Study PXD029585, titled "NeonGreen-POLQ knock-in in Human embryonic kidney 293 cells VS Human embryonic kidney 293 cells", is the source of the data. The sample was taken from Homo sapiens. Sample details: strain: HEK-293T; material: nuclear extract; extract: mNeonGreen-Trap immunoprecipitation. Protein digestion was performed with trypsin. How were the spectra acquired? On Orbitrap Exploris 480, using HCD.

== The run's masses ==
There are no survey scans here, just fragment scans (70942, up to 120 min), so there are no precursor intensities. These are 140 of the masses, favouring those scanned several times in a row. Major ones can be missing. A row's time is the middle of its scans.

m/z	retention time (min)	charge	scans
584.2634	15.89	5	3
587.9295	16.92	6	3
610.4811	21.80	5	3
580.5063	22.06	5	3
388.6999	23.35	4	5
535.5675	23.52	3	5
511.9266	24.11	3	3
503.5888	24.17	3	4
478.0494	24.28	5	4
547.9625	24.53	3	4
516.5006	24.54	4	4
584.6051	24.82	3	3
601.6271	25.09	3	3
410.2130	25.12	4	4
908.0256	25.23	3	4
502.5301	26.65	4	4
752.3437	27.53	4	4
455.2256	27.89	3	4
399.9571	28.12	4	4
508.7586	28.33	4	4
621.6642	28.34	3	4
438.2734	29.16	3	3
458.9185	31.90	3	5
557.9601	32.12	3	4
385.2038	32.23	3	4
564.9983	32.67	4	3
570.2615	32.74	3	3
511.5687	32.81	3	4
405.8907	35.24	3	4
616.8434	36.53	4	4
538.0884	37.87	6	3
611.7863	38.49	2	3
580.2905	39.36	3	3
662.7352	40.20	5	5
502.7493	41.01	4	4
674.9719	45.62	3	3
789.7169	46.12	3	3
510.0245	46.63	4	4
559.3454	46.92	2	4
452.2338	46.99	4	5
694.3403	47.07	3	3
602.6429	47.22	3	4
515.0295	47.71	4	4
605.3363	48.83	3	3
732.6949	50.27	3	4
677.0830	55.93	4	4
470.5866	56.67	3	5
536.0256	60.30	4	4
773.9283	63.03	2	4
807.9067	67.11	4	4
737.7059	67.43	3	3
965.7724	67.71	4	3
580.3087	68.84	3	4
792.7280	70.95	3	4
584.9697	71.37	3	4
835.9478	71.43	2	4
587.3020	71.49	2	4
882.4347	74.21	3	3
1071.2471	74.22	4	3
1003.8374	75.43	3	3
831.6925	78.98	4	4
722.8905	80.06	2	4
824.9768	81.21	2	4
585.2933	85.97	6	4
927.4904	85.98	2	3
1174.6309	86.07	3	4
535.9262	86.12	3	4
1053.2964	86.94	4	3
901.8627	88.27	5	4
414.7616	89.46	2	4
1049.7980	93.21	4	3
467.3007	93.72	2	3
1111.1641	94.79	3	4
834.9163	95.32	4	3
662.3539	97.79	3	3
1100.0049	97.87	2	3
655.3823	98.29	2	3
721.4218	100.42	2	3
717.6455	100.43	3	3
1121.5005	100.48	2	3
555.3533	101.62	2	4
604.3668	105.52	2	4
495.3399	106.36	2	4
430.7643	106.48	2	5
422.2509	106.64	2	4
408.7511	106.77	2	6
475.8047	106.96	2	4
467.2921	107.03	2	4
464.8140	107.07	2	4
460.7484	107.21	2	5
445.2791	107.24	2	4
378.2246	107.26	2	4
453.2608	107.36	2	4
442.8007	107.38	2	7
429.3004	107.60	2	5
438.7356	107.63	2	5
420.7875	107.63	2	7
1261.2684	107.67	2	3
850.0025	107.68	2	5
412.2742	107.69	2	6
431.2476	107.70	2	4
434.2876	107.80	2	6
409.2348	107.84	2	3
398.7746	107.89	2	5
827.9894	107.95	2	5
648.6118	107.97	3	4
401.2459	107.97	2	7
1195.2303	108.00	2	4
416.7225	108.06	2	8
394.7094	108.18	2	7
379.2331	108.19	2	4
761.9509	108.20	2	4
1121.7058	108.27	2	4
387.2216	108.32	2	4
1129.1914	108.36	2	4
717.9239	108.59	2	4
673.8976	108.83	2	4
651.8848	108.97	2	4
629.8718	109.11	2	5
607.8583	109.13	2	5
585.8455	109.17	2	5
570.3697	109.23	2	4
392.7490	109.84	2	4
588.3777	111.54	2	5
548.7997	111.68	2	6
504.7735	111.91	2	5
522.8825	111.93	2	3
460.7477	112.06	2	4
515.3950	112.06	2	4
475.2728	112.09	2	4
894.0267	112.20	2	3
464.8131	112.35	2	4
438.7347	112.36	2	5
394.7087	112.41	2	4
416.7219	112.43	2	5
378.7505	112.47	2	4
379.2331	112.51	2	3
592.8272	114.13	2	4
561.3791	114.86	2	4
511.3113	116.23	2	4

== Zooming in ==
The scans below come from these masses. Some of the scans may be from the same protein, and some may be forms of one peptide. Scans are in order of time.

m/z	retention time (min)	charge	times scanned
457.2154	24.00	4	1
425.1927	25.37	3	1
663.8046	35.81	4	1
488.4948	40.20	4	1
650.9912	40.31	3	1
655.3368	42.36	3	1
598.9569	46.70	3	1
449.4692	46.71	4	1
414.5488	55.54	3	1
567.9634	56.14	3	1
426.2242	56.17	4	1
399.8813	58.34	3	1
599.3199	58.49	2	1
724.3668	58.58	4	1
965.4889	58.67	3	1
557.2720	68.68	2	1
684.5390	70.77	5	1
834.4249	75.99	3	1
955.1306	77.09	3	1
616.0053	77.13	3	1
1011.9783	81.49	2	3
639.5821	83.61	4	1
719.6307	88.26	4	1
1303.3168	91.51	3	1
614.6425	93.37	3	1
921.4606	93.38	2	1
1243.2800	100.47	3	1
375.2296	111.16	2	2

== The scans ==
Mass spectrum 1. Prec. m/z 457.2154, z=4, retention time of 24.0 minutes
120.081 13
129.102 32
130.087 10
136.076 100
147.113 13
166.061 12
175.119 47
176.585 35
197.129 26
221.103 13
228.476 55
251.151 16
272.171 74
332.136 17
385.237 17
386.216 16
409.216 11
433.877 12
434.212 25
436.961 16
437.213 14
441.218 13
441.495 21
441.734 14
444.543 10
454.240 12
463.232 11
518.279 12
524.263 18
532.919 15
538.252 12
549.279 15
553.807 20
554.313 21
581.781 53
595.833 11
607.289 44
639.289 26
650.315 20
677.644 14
ID: HM[+15.9949]EIHDRVENYNPR
Reliability: firm, 99%
Competing matches: nothing close
Protein: Zinc finger and BTB domain-containing protein 48 (ZBTB48, P10074)
Peak annotations: 136.076: imm. Y, 175.119: y1, 221.103: b2-CH4SO, 251.151: int(IH), 272.171: y2, 386.216: y3, 433.877: y10³⁺, 437.213: y7-H2O²⁺, 441.218: precursor-CH4SO⁴⁺, 463.232: b4-CH4SO, 524.263: y8²⁺, 549.279: y4, 581.781: y9²⁺, 639.289: b10²⁺, 650.315: y10²⁺

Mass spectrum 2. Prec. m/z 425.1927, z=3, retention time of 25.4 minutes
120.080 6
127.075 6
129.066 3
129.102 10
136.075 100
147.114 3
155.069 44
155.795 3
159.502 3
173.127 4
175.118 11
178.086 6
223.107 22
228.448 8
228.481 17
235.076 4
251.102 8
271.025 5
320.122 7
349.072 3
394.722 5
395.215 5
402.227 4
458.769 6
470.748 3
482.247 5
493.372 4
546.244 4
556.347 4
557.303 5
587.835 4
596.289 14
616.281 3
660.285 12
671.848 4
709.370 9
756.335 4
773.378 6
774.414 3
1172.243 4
ID: YSSYLNSHM[+15.9949]R
Reliability: firm, 99%
Competing matches: nothing close
Protein: Zinc finger protein 121 (ZNF121, P58317)
Peak annotations: 136.075: imm. Y, 175.118: y1, 223.107: a2, 251.102: b2, 320.122: b3-H2O, 395.215: y3-CH4SO, 482.247: y4-CH4SO, 546.244: y4, 596.289: y5-CH4SO, 660.285: y5, 709.370: y6-CH4SO, 756.335: y6-NH3, 773.378: y6

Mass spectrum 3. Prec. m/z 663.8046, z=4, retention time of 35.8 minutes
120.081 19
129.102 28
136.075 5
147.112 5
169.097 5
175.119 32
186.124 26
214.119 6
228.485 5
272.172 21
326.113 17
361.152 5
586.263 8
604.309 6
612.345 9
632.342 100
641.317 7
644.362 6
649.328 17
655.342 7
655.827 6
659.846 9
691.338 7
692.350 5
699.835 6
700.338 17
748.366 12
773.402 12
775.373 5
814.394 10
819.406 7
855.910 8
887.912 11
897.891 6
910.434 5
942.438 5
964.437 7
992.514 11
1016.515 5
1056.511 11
ID: GSHS[+79.9663]PQRPQLHSPAQSEGPSSLCGK
Reliability: tentative, 40%
Competing matches: GS[+79.9663]HSPQRPQLHSPAQSEGPSSLCGK, speculative, 10%; GSHSPQRPQLHS[+79.9663]PAQSEGPSSLCGK, speculative, 5%
Protein: Zinc finger and BTB domain-containing protein 48 (ZBTB48, P10074), if the peptide is right
Peak annotations, taking the likeliest candidate: 129.102: y1-H2O, 147.112: y1, 186.124: y2-H2O, 604.309: b11-H3PO4²⁺, 691.338: y7, 748.366: y8, 964.437: y10

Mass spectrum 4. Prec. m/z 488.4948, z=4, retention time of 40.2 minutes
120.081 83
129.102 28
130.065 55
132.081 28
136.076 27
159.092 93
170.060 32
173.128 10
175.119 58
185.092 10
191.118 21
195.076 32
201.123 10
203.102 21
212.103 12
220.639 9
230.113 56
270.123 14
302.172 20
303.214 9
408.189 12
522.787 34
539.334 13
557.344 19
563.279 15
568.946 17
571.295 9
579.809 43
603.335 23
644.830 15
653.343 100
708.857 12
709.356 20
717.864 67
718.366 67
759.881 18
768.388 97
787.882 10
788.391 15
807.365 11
ID: TQWTEFNGIRDYHKR
Reliability: firm, 99%
Competing matches: nothing close
Protein: Inactive ubiquitin thioesterase OTULINL (OTULINL, Q9NUU6)
Peak annotations: 120.081: imm. F, 136.076: imm. Y, 159.092: imm. W, 175.119: y1, 212.103: b2-H2O, 220.639: y3²⁺, 230.113: b2, 302.172: y4²⁺, 303.214: y2, 522.787: y8²⁺, 571.295: y9-NH3²⁺, 579.809: y9²⁺, 603.335: y4, 644.830: y10-NH3²⁺, 653.343: y10²⁺, 708.857: y11-H2O²⁺, 709.356: y11-NH3²⁺, 717.864: y11²⁺, 718.366: y5, 759.881: y12-NH3²⁺, 768.388: y12²⁺

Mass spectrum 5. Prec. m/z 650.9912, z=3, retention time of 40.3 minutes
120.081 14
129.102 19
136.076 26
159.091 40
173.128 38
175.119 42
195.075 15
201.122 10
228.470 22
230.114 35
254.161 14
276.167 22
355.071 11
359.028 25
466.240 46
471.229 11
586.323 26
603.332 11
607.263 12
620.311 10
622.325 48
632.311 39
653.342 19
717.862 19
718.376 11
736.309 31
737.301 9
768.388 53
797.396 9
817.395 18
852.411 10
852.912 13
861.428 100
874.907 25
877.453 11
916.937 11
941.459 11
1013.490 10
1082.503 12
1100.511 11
The same neutral mass as scan 4, at another charge and at about the same time. The peaks in common include scan 4's b2, y1, y4, y10²⁺, y11²⁺ and y12²⁺.
ID: TQWTEFNGIRDYHKR
Reliability: firm, 99%
Competing matches: nothing close
Protein: Inactive ubiquitin thioesterase OTULINL (OTULINL, Q9NUU6)
Peak annotations: 120.081: imm. F, 136.076: imm. Y, 159.091: imm. W, 175.119: y1, 230.114: b2, 603.332: y4, 653.342: y10²⁺, 717.862: y11²⁺, 768.388: y12²⁺, 852.411: y13-H2O²⁺, 852.912: y13-NH3²⁺, 861.428: y13²⁺, 916.937: y14-NH3²⁺

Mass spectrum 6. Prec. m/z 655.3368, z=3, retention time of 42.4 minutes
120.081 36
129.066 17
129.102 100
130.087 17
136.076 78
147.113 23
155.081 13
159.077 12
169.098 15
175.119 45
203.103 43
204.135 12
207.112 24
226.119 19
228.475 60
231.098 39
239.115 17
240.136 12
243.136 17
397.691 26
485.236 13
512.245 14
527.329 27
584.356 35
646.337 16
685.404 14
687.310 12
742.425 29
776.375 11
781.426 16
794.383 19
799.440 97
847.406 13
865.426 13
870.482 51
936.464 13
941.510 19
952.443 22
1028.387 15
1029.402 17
ID: ASPAGTAGGPGAGAAAGGTGPLAAR
Reliability: good, 90%
Competing matches: nothing close
Protein: Transcription initiation factor TFIID subunit 10 (TAF10, Q12962)
Peak annotations: 159.077: b2, 175.119: y1, 226.119: int(PAG), 485.236: b6, 527.329: y5, 584.356: y6, 685.404: y7, 742.425: y8, 781.426: y9-H2O, 799.440: y9, 870.482: y10, 941.510: y11, 952.443: b13

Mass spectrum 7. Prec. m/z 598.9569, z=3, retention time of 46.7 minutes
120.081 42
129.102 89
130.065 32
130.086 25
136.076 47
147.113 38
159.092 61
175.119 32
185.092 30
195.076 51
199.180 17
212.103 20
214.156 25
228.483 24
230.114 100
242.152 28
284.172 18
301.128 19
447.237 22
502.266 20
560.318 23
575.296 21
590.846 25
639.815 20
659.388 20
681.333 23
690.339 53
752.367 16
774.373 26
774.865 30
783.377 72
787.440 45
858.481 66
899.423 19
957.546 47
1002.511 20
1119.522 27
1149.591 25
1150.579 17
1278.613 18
Compared with scan 4, the neutral mass is about 156.10 Da lighter. The peaks in common include scan 4's b2. Shifted by that mass, divided by the ion's charge: that scan's y2 to 147.113 (y1 here), y4 to 447.237 (y3 here), y10²⁺ to 575.296 (y9²⁺ here), y11²⁺ to 639.815 (y10²⁺ here), y12²⁺ to 690.339 (y11²⁺ here).
ID: TQWTEFNGIRDYHK
Reliability: firm, 99%
Competing matches: nothing close
Protein: Inactive ubiquitin thioesterase OTULINL (OTULINL, Q9NUU6)
Peak annotations: 120.081: imm. F, 129.102: y1-H2O, 130.086: y1-NH3, 136.076: imm. Y, 147.113: y1, 159.092: imm. W, 212.103: b2-H2O, 230.114: b2, 284.172: y2, 301.128: int(YH), 447.237: y3, 575.296: y9²⁺, 639.815: y10²⁺, 681.333: y11-H2O²⁺, 690.339: y11²⁺, 774.373: y12-H2O²⁺, 774.865: y12-NH3²⁺, 783.377: y12²⁺, 1002.511: y8, 1149.591: y9, 1278.613: y10
Likely interfering peptide: QLVAGAVAGAVSR [z=2] - 175.119: y1, 242.152: b2, 560.318: y6, 659.388: y7, 787.440: y9, 858.481: y10, 957.546: y11

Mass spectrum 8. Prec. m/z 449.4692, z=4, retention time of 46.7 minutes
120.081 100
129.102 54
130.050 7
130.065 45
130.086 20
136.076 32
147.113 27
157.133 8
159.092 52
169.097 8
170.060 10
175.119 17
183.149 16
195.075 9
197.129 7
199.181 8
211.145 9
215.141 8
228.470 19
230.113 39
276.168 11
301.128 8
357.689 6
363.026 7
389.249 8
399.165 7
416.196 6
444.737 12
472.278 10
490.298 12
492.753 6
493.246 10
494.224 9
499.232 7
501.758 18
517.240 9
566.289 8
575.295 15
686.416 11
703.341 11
The same neutral mass as scan 7, in a different charge state and at about the same time. Shared peaks include that scan's b2, y1 and y9²⁺.
ID: TQWTEFNGIRDYHK
Reliability: firm, 99%
Competing matches: nothing close
Protein: Inactive ubiquitin thioesterase OTULINL (OTULINL, Q9NUU6)
Peak annotations: 120.081: imm. F, 129.102: y1-H2O, 130.086: y1-NH3, 136.076: imm. Y, 147.113: y1, 159.092: imm. W, 230.113: b2, 301.128: int(YH), 399.165: b3-NH3, 416.196: b3, 444.737: y7²⁺, 492.753: y8-H2O²⁺, 493.246: y8-NH3²⁺, 499.232: b4-H2O, 501.758: y8²⁺, 517.240: b4, 566.289: y9-H2O²⁺, 575.295: y9²⁺

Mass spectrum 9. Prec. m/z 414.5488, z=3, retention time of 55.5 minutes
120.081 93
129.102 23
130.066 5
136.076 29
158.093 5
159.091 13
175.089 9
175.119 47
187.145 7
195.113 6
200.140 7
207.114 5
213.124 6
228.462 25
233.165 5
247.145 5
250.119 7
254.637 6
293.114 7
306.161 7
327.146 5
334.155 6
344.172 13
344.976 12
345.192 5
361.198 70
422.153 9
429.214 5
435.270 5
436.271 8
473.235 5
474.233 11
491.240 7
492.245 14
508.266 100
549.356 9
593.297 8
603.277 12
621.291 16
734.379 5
ID: KAYEELFWR
Reliability: firm, 99%
Competing matches: nothing close
Protein: Inactive ubiquitin thioesterase OTULINL (OTULINL, Q9NUU6)
Peak annotations: 120.081: imm. F, 136.076: imm. Y, 158.093: y1-NH3, 159.091: imm. W, 175.119: y1, 200.140: b2, 254.637: y3²⁺, 293.114: int(YE), 306.161: int(FW-CO), 334.155: int(FW), 344.172: y2-NH3, 345.192: b3-H2O, 361.198: y2, 422.153: int(YEE), 474.233: b4-H2O, 491.240: y3-NH3, 492.245: b4, 508.266: y3, 593.297: a5, 603.277: b5-H2O, 621.291: b5, 734.379: b6

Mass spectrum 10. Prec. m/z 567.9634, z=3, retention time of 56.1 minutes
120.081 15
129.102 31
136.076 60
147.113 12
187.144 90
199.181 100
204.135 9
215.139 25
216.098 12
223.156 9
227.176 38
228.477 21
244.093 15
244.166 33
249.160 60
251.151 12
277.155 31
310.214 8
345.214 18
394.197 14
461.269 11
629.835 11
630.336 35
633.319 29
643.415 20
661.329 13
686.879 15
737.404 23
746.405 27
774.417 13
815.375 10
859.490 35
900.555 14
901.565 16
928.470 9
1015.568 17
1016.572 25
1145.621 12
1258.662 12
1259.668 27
ID: AYNRFYLLTEHFK
Reliability: good, 90%
Competing matches: nothing close
Protein: Zinc finger protein 121 (ZNF121, P58317)
Peak annotations: 120.081: imm. F, 129.102: y1-H2O, 136.076: imm. Y, 147.113: y1, 277.155: y2-NH3, 661.329: y5, 774.417: y6, 928.470: b7
Likely interfering peptide: ILTINEDGSLGLKTPK [z=3] - 227.176: b2, 244.166: y2, 345.214: y3, 643.415: y6, 900.555: y9, 1258.662: y12

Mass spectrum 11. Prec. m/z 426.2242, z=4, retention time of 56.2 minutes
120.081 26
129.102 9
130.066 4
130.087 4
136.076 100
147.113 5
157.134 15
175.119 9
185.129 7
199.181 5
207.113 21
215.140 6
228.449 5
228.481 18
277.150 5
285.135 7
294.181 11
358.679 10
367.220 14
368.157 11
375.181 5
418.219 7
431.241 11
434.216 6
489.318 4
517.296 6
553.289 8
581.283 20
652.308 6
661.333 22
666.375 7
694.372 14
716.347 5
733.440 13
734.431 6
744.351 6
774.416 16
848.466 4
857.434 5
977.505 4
Same neutral mass as scan 10, in a different charge state and at about the same time. The peaks in common include scan 10's y1, y5 and y6.
ID: AYNRFYLLTEHFK
Reliability: firm, 99%
Competing matches: nothing close
Protein: Zinc finger protein 121 (ZNF121, P58317)
Peak annotations: 120.081: imm. F, 129.102: y1-H2O, 130.087: y1-NH3, 136.076: imm. Y, 147.113: y1, 207.113: a2, 215.140: int(LT), 285.135: int(HF), 294.181: y2, 368.157: int(TEH), 418.219: int(NRF), 431.241: y3, 434.216: int(YNR), 581.283: int(YNRF), 661.333: y5, 774.416: y6

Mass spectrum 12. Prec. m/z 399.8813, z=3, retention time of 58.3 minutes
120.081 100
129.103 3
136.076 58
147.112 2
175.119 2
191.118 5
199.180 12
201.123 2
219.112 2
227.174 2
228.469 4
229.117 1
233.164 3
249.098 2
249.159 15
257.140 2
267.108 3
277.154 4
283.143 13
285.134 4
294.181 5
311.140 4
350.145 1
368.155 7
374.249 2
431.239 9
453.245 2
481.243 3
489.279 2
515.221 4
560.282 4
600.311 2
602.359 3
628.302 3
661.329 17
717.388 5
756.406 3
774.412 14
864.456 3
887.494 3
Compared with scan 11, the neutral mass is about 504.25 Da lighter. The peaks in common include that scan's y1, y2, y3, y5 and y6.
ID: FYLLTEHFK
Reliability: firm, 99%
Competing matches: nothing close
Protein: Zinc finger protein 121 (ZNF121, P58317)
Peak annotations: 120.081: imm. F, 129.103: y1-H2O, 136.076: imm. Y, 147.112: y1, 199.180: int(LL-CO), 227.174: int(LL), 249.098: int(EH-H2O), 257.140: int(HF-CO), 267.108: int(EH), 277.154: y2-NH3, 283.143: a2, 285.134: int(HF), 294.181: y2, 311.140: b2, 350.145: int(TEH-H2O), 368.155: int(TEH), 431.239: y3, 481.243: int(LTEH), 515.221: int(TEHF), 560.282: y4, 661.329: y5, 756.406: y6-H2O, 774.412: y6, 887.494: y7
Likely interfering peptide: IFAFDLDAKR [z=3] - 175.119: y1, 374.249: y3, 489.279: y4, 602.359: y5, 717.388: y6, 864.456: y7

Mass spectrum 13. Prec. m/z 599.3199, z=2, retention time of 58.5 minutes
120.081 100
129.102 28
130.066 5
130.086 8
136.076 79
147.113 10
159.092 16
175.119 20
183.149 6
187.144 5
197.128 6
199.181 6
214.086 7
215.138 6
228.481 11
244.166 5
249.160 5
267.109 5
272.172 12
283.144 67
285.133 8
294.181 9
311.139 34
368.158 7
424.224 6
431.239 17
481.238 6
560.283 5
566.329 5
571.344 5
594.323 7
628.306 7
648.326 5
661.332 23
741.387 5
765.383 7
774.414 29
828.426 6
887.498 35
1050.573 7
Same neutral mass as scan 12, at another charge and at about the same time. The peaks in common include that scan's b2, y1, y2, y3, y4, y5, y6 and y7.
ID: FYLLTEHFK
Reliability: firm, 99%
Competing matches: nothing close
Protein: Zinc finger protein 121 (ZNF121, P58317)
Peak annotations: 120.081: imm. F, 129.102: y1-H2O, 130.086: y1-NH3, 136.076: imm. Y, 147.113: y1, 187.144: int(LT-CO), 197.128: int(LT-H2O), 215.138: int(LT), 267.109: int(EH), 283.144: a2, 285.133: int(HF), 294.181: y2, 311.139: b2, 368.158: int(TEH), 424.224: b3, 431.239: y3, 481.238: int(LTEH), 560.283: y4, 661.332: y5, 774.414: y6, 887.498: y7

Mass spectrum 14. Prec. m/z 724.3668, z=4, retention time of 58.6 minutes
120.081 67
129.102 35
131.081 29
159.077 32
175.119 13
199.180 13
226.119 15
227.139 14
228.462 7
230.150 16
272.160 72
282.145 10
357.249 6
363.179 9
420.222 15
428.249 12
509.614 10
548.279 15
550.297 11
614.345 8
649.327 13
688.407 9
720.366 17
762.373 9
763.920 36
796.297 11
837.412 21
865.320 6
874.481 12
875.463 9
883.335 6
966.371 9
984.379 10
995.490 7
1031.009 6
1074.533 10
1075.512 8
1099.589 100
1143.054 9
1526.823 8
ID: SALIPQHSAGCDSTPTTKPQWSLELAR
Reliability: firm, 99%
Competing matches: nothing close
Protein: Transcription initiation factor TFIID subunit 2 (TAF2, Q6P1X5)
Peak annotations: 131.081: a2, 159.077: b2, 175.119: y1, 226.119: int(PQ), 230.150: int(TK), 272.160: b3, 363.179: int(PQH), 428.249: int(PTTK), 509.614: y13³⁺, 550.297: y9²⁺, 614.345: y10²⁺, 688.407: y6, 762.373: y21³⁺, 763.920: y13²⁺, 837.412: y23³⁺, 874.481: y7, 995.490: y18²⁺, 1031.009: y19²⁺, 1074.533: y20²⁺, 1099.589: y9, 1143.054: y21²⁺, 1526.823: y13

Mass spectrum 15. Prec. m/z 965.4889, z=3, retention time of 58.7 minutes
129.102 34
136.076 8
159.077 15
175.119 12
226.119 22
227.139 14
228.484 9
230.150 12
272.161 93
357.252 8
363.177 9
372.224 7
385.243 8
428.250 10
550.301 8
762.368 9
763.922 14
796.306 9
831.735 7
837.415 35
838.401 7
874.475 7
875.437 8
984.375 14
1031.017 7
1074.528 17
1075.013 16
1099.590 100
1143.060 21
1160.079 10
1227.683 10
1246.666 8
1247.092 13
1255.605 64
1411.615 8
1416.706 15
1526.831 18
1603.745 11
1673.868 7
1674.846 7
The same neutral mass as scan 14, in a different charge state and at about the same time. Shared peaks include that scan's y7, y9, y9²⁺, y13, y13²⁺, y19²⁺, y20²⁺ and y21²⁺.
ID: SALIPQHSAGCDSTPTTKPQWSLELAR
Reliability: good, 90%
Competing matches: nothing close
Protein: Transcription initiation factor TFIID subunit 2 (TAF2, Q6P1X5)
Peak annotations: 159.077: b2, 175.119: y1, 226.119: int(PQ), 230.150: int(TK), 272.161: b3, 357.252: a4, 363.177: int(PQH), 385.243: b4, 428.250: int(PTTK), 550.301: y9²⁺, 763.922: y13²⁺, 874.475: y7, 1031.017: y19²⁺, 1074.528: y20²⁺, 1099.590: y9, 1143.060: y21²⁺, 1227.683: y10, 1247.092: y23-NH3²⁺, 1255.605: y23²⁺, 1526.831: y13

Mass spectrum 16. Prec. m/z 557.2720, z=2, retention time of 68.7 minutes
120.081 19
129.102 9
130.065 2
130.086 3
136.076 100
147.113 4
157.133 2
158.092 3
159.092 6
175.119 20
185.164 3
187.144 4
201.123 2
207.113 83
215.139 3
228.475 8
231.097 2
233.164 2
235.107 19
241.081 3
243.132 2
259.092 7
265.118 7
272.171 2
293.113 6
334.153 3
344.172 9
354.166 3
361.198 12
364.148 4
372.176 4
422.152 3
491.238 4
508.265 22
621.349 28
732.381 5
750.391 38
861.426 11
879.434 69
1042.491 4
Compared with scan 9, this peptide measures about 128.10 Da lighter. Shared peaks include scan 9's y1, y2 and y3. Moved by the same mass: that scan's b4 to 364.148 (b3 here).
ID: AYEELFWR
Reliability: firm, 99%
Competing matches: nothing close
Protein: Inactive ubiquitin thioesterase OTULINL (OTULINL, Q9NUU6)
Peak annotations: 120.081: imm. F, 136.076: imm. Y, 158.092: y1-NH3, 159.092: imm. W, 175.119: y1, 207.113: a2, 215.139: int(EL-CO), 231.097: int(EE-CO), 235.107: b2, 241.081: int(EE-H2O), 243.132: int(EL), 259.092: int(EE), 265.118: int(YE-CO), 293.113: int(YE), 334.153: int(FW), 344.172: y2-NH3, 354.166: int(EEL-H2O), 361.198: y2, 364.148: b3, 372.176: int(EEL), 422.152: int(YEE), 491.238: y3-NH3, 508.265: y3, 621.349: y4, 732.381: y5-H2O, 750.391: y5, 861.426: y6-H2O, 879.434: y6, 1042.491: y7

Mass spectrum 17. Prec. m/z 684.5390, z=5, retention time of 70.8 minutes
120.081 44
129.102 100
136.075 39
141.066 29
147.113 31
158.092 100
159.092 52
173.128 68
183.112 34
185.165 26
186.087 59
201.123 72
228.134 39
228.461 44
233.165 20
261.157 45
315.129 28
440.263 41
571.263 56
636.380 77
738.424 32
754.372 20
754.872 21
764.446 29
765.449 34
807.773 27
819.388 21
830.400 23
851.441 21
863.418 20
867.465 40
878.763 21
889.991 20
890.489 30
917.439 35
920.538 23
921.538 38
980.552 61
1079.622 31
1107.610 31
ID: VTVQELDGSFNHTLQIEENSLKHDIPCHSK
Reliability: tentative, 60%
Competing matches: nothing close
Protein: Transcription initiation factor TFIID subunit 2 (TAF2, Q6P1X5), if the peptide is right
Peak annotations: 120.081: imm. F, 129.102: y1-H2O, 147.113: y1, 173.128: a2, 183.112: b2-H2O, 201.123: b2, 571.263: y5, 754.372: y13²⁺, 754.872: y13²⁺ M+1, 878.763: y23³⁺

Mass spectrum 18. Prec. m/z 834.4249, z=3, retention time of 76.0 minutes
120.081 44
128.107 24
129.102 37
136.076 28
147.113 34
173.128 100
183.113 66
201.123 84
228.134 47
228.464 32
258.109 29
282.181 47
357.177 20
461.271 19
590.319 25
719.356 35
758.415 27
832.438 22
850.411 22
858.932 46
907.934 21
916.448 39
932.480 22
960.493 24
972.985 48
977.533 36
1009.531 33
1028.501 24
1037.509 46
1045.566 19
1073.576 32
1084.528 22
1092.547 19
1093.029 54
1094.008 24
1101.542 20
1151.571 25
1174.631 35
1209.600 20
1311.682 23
ID: VTVQELDGSFNHTLQIEENSLK
Reliability: firm, 99%
Competing matches: nothing close
Protein: Transcription initiation factor TFIID subunit 2 (TAF2, Q6P1X5)
Peak annotations: 120.081: imm. F, 129.102: y1-H2O, 147.113: y1, 173.128: a2, 183.113: b2-H2O, 201.123: b2, 228.134: int(VQ), 258.109: int(QE), 282.181: b3-H2O, 357.177: int(VQE), 461.271: y4, 590.319: y5, 719.356: y6, 832.438: y7, 850.411: y15-NH3²⁺, 858.932: y15²⁺, 907.934: y16-NH3²⁺, 916.448: y16²⁺, 960.493: y8, 972.985: y17²⁺, 1028.501: y18-H2O²⁺, 1037.509: y18²⁺, 1073.576: y9, 1092.547: y19-H2O²⁺, 1093.029: y19-NH3²⁺, 1101.542: y19²⁺, 1174.631: y10, 1311.682: y11

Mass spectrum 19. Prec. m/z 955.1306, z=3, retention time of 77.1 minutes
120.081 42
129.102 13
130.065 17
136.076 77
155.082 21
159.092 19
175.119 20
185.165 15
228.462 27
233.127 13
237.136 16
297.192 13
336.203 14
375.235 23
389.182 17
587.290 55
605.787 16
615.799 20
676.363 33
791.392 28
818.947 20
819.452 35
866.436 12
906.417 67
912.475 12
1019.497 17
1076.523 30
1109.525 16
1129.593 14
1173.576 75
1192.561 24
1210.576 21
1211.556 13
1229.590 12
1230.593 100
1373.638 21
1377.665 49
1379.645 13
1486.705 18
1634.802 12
ID: VRINDLEAAFIYNDPTLEVCHSESK
Reliability: tentative, 60%
Competing matches: GPVM[+15.9949]SRAFEETKHFPMNHSLQEFK, speculative, 5%
Protein: Transcription initiation factor TFIID subunit 2 (TAF2, Q6P1X5), if the peptide is right
Peak annotations, taking the likeliest candidate: 120.081: b2-NH3²⁺, 129.102: y1-H2O, 136.076: imm. Y, 587.290: y5, 866.436: b15²⁺, 1129.593: b10, 1211.556: y11-H2O, 1229.590: y11, 1373.638: y24-H2O²⁺, 1634.802: b14

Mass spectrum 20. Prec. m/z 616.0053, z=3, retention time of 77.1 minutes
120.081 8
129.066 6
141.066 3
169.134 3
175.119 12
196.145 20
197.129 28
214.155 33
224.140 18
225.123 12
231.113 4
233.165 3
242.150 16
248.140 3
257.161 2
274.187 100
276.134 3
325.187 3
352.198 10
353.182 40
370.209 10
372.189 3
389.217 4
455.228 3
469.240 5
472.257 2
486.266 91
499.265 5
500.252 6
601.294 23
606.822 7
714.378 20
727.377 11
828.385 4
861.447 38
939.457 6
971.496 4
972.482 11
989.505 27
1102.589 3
ID: no confident match

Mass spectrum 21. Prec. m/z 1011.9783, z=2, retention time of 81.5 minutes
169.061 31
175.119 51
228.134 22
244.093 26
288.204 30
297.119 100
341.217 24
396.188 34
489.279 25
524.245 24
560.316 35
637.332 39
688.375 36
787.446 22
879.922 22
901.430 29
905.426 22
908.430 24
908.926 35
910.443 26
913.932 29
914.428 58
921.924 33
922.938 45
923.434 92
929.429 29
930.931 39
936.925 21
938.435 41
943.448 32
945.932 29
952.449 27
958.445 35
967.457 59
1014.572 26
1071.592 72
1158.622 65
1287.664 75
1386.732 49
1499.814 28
ID: unidentified

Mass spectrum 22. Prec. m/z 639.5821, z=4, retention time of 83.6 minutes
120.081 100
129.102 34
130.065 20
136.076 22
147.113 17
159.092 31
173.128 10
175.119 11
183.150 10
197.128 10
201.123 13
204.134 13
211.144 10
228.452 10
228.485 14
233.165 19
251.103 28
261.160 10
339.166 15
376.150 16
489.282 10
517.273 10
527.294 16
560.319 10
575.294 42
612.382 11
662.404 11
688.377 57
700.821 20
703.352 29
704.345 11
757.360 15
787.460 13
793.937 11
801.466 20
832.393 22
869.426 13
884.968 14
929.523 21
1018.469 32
ID: FRVGDIIQIISKDDHNWWQGK
Reliability: good, 90%
Competing matches: nothing close
Protein: Peripheral plasma membrane protein CASK (CASK, O14936)
Peak annotations: 120.081: imm. F, 129.102: y1-H2O, 147.113: y1, 159.092: imm. W, 173.128: int(IS-CO), 201.123: int(IS), 204.134: y2, 575.294: b5, 688.377: b6, 700.821: y11²⁺, 704.345: y5, 757.360: y12²⁺, 801.466: b7, 869.426: y14-NH3²⁺, 929.523: b8

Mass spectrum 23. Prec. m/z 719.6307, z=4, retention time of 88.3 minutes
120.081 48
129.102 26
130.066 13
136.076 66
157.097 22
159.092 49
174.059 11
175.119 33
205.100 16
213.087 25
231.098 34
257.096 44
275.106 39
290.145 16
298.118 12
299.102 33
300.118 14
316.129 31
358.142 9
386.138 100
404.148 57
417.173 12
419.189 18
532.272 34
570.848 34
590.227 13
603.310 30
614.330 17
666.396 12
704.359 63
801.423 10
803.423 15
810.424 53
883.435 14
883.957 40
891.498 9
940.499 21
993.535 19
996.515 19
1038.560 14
ID: DKWLAPDGLIFPDRATLYVTAIEDR
Reliability: firm, 99%
Competing matches: nothing close
Protein: Protein arginine N-methyltransferase 1 (PRMT1, Q99873)
Peak annotations: 120.081: imm. F, 136.076: imm. Y, 159.092: imm. W, 175.119: y1, 213.087: int(PD), 290.145: y2, 419.189: y3, 532.272: y4, 603.310: y5, 614.330: b5, 704.359: y6, 801.423: y14-H2O²⁺, 803.423: y7, 810.424: y14²⁺, 883.435: b8, 883.957: y15²⁺, 940.499: y16²⁺, 996.515: b9

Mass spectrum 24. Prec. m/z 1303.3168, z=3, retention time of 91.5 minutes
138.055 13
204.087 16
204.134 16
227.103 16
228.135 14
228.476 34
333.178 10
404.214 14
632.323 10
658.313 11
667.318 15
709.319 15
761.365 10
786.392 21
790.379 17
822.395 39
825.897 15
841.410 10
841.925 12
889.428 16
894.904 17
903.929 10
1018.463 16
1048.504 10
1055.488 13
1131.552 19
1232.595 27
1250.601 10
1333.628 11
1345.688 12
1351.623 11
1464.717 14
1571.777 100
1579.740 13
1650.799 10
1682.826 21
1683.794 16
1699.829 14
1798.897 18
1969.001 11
ID: IDDLDHLPETTTIDASSIGIVQPELTLEQEDLAEGK isolated at M+2
Reliability: firm, 99%
Competing matches: nothing close
Protein: PR domain zinc finger protein 15 (PRDM15, P57071)
Peak annotations: 204.134: y2, 227.103: int(PE), 228.135: int(VQ), 333.178: y3, 404.214: y4, 632.323: y6, 667.318: b12-H2O²⁺, 709.319: b6, 761.365: y7, 786.392: y14²⁺, 790.379: b14²⁺, 822.395: b7, 825.897: b15²⁺, 841.410: y15-H2O²⁺, 841.925: y15-NH3²⁺, 889.428: y8, 903.929: b17-H2O²⁺, 1018.463: y9, 1048.504: b9, 1131.552: y10, 1232.595: y11, 1250.601: b11, 1333.628: b12-H2O, 1345.688: y12, 1351.623: b12, 1464.717: b13, 1571.777: y14, 1579.740: b14, 1650.799: b15, 1682.826: y15-NH3, 1699.829: y15, 1798.897: y16, 1969.001: y18

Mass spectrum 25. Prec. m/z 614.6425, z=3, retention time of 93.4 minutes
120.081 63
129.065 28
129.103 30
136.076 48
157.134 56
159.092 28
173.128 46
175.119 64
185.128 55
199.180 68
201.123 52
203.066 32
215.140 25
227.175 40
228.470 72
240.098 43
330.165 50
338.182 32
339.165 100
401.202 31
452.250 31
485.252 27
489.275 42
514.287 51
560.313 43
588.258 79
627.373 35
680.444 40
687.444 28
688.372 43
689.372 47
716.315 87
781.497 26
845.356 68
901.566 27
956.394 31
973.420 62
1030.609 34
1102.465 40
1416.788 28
ID: LALTDILEQEQCFYR
Reliability: firm, 99%
Competing matches: nothing close
Protein: Transcription initiation factor TFIID subunit 2 (TAF2, Q6P1X5)
Peak annotations: 120.081: imm. F, 136.076: imm. Y, 157.134: a2, 175.119: y1, 185.128: b2, 215.140: int(LT), 330.165: int(LTD), 338.182: y2, 401.202: int(ALTD), 485.252: y3, 514.287: b5, 588.258: y4, 627.373: b6, 716.315: y5, 845.356: y6, 956.394: y7-NH3, 973.420: y7, 1102.465: y8
Likely interfering peptide: ILSISADIETIGEILKK [z=3] - 227.175: b2, 687.444: y6, 901.566: y8, 1030.609: y9, 1416.788: y13

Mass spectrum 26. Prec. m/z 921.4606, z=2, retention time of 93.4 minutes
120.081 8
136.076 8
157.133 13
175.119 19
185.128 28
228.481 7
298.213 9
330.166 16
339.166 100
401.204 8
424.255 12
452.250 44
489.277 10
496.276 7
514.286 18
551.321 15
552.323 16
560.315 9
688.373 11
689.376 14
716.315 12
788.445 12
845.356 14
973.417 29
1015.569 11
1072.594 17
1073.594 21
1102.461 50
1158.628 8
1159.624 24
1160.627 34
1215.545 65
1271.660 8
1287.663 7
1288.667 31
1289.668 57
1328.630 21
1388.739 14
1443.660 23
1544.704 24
The same neutral mass as scan 25, at another charge and at about the same time. The peaks in common include that scan's b2, b5, y1, y5, y6, y7 and y8.
ID: LALTDILEQEQCFYR
Reliability: firm, 99%
Competing matches: nothing close
Protein: Transcription initiation factor TFIID subunit 2 (TAF2, Q6P1X5)
Peak annotations: 120.081: imm. F, 136.076: imm. Y, 157.133: a2, 175.119: y1, 185.128: b2, 298.213: b3, 330.166: int(LTD), 401.204: int(ALTD), 496.276: b5-H2O, 514.286: b5, 716.315: y5, 845.356: y6, 973.417: y7, 1102.461: y8, 1215.545: y9, 1328.630: y10, 1443.660: y11, 1544.704: y12

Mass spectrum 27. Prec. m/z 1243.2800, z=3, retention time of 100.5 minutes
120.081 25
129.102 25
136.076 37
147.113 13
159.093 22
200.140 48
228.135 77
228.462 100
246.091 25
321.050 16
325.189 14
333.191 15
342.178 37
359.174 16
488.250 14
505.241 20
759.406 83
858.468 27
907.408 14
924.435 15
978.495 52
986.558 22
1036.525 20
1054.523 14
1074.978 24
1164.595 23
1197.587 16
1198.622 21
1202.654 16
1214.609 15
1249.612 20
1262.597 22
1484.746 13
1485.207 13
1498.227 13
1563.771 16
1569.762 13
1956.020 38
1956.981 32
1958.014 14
ID: NLNYFSNAYAAAVSAVDPDAGNGELCIKVPSELWK isolated at M+1
Reliability: good, 90%
Competing matches: nothing close
Protein: Transcription initiation factor TFIID subunit 2 (TAF2, Q6P1X5)
Peak annotations: 120.081: imm. F, 129.102: y1-H2O, 136.076: imm. Y, 147.113: y1, 159.093: imm. W, 200.140: a2, 228.135: b2, 333.191: y2, 342.178: b3, 505.241: b4, 759.406: y6, 858.468: y7, 907.408: b8-NH3, 924.435: b8, 978.495: y18²⁺, 986.558: y8, 1164.595: y22²⁺, 1202.654: y10, 1249.612: y24²⁺, 1956.020: y18

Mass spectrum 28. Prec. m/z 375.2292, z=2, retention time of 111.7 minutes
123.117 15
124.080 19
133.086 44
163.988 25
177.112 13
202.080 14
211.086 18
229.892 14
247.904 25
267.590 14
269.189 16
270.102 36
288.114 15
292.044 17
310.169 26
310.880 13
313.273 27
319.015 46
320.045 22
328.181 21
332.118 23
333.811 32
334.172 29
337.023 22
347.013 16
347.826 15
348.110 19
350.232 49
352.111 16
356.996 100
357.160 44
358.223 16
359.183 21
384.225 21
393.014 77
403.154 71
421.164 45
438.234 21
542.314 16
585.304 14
ID: not identified

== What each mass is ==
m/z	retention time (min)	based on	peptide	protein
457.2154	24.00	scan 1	HM[+15.9949]EIHDRVENYNPR	ZBTB48
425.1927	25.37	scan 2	YSSYLNSHM[+15.9949]R	ZNF121
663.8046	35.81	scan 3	GSHS[+79.9663]PQRPQLHSPAQSEGPSSLCGK (only a guess)	ZBTB48, if the peptide is right
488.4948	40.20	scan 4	TQWTEFNGIRDYHKR	OTULINL
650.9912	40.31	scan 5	TQWTEFNGIRDYHKR	OTULINL
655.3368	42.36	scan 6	ASPAGTAGGPGAGAAAGGTGPLAAR	TAF10
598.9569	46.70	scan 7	TQWTEFNGIRDYHK	OTULINL
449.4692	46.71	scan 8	TQWTEFNGIRDYHK	OTULINL
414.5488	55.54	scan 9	KAYEELFWR	OTULINL
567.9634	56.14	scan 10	AYNRFYLLTEHFK	ZNF121
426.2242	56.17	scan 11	AYNRFYLLTEHFK	ZNF121
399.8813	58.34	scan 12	FYLLTEHFK	ZNF121
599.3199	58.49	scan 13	FYLLTEHFK	ZNF121
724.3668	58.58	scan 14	SALIPQHSAGCDSTPTTKPQWSLELAR	TAF2
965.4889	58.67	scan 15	SALIPQHSAGCDSTPTTKPQWSLELAR	TAF2
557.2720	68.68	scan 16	AYEELFWR	OTULINL
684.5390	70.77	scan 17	VTVQELDGSFNHTLQIEENSLKHDIPCHSK (uncertain)	TAF2, if the peptide is right
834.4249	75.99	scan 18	VTVQELDGSFNHTLQIEENSLK	TAF2
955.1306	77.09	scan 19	VRINDLEAAFIYNDPTLEVCHSESK (uncertain)	TAF2, if the peptide is right
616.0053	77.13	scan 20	no label	-
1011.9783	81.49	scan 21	no label	-
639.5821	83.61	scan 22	FRVGDIIQIISKDDHNWWQGK	CASK
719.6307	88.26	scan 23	DKWLAPDGLIFPDRATLYVTAIEDR	PRMT1
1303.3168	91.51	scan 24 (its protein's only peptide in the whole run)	IDDLDHLPETTTIDASSIGIVQPELTLEQEDLAEGK isolated at M+2	PRDM15 (rests on one peptide)
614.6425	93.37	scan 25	LALTDILEQEQCFYR	TAF2
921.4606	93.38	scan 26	LALTDILEQEQCFYR	TAF2
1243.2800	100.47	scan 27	NLNYFSNAYAAAVSAVDPDAGNGELCIKVPSELWK isolated at M+1	TAF2
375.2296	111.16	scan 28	no label	-

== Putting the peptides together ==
- Scans 2, 10, 11, 12 and 13: 3 peptides of Zinc finger protein 121 (ZNF121, P58317). These scans cover residues 155-164 and 236-248 of its 390 residues.
- Scans 4, 5, 7, 8, 9 and 16: 4 peptides of Inactive ubiquitin thioesterase OTULINL (OTULINL, Q9NUU6). These scans cover residues 116-124 and 208-222 of its 356 residues.
- Scans 14, 15, 18, 25, 26 and 27: 4 peptides of Transcription initiation factor TFIID subunit 2 (TAF2, Q6P1X5). These scans cover residues 102-136, 566-587, 679-693 and 1083-1109 of its 1199 residues. Scans 17 and 19 may belong here too.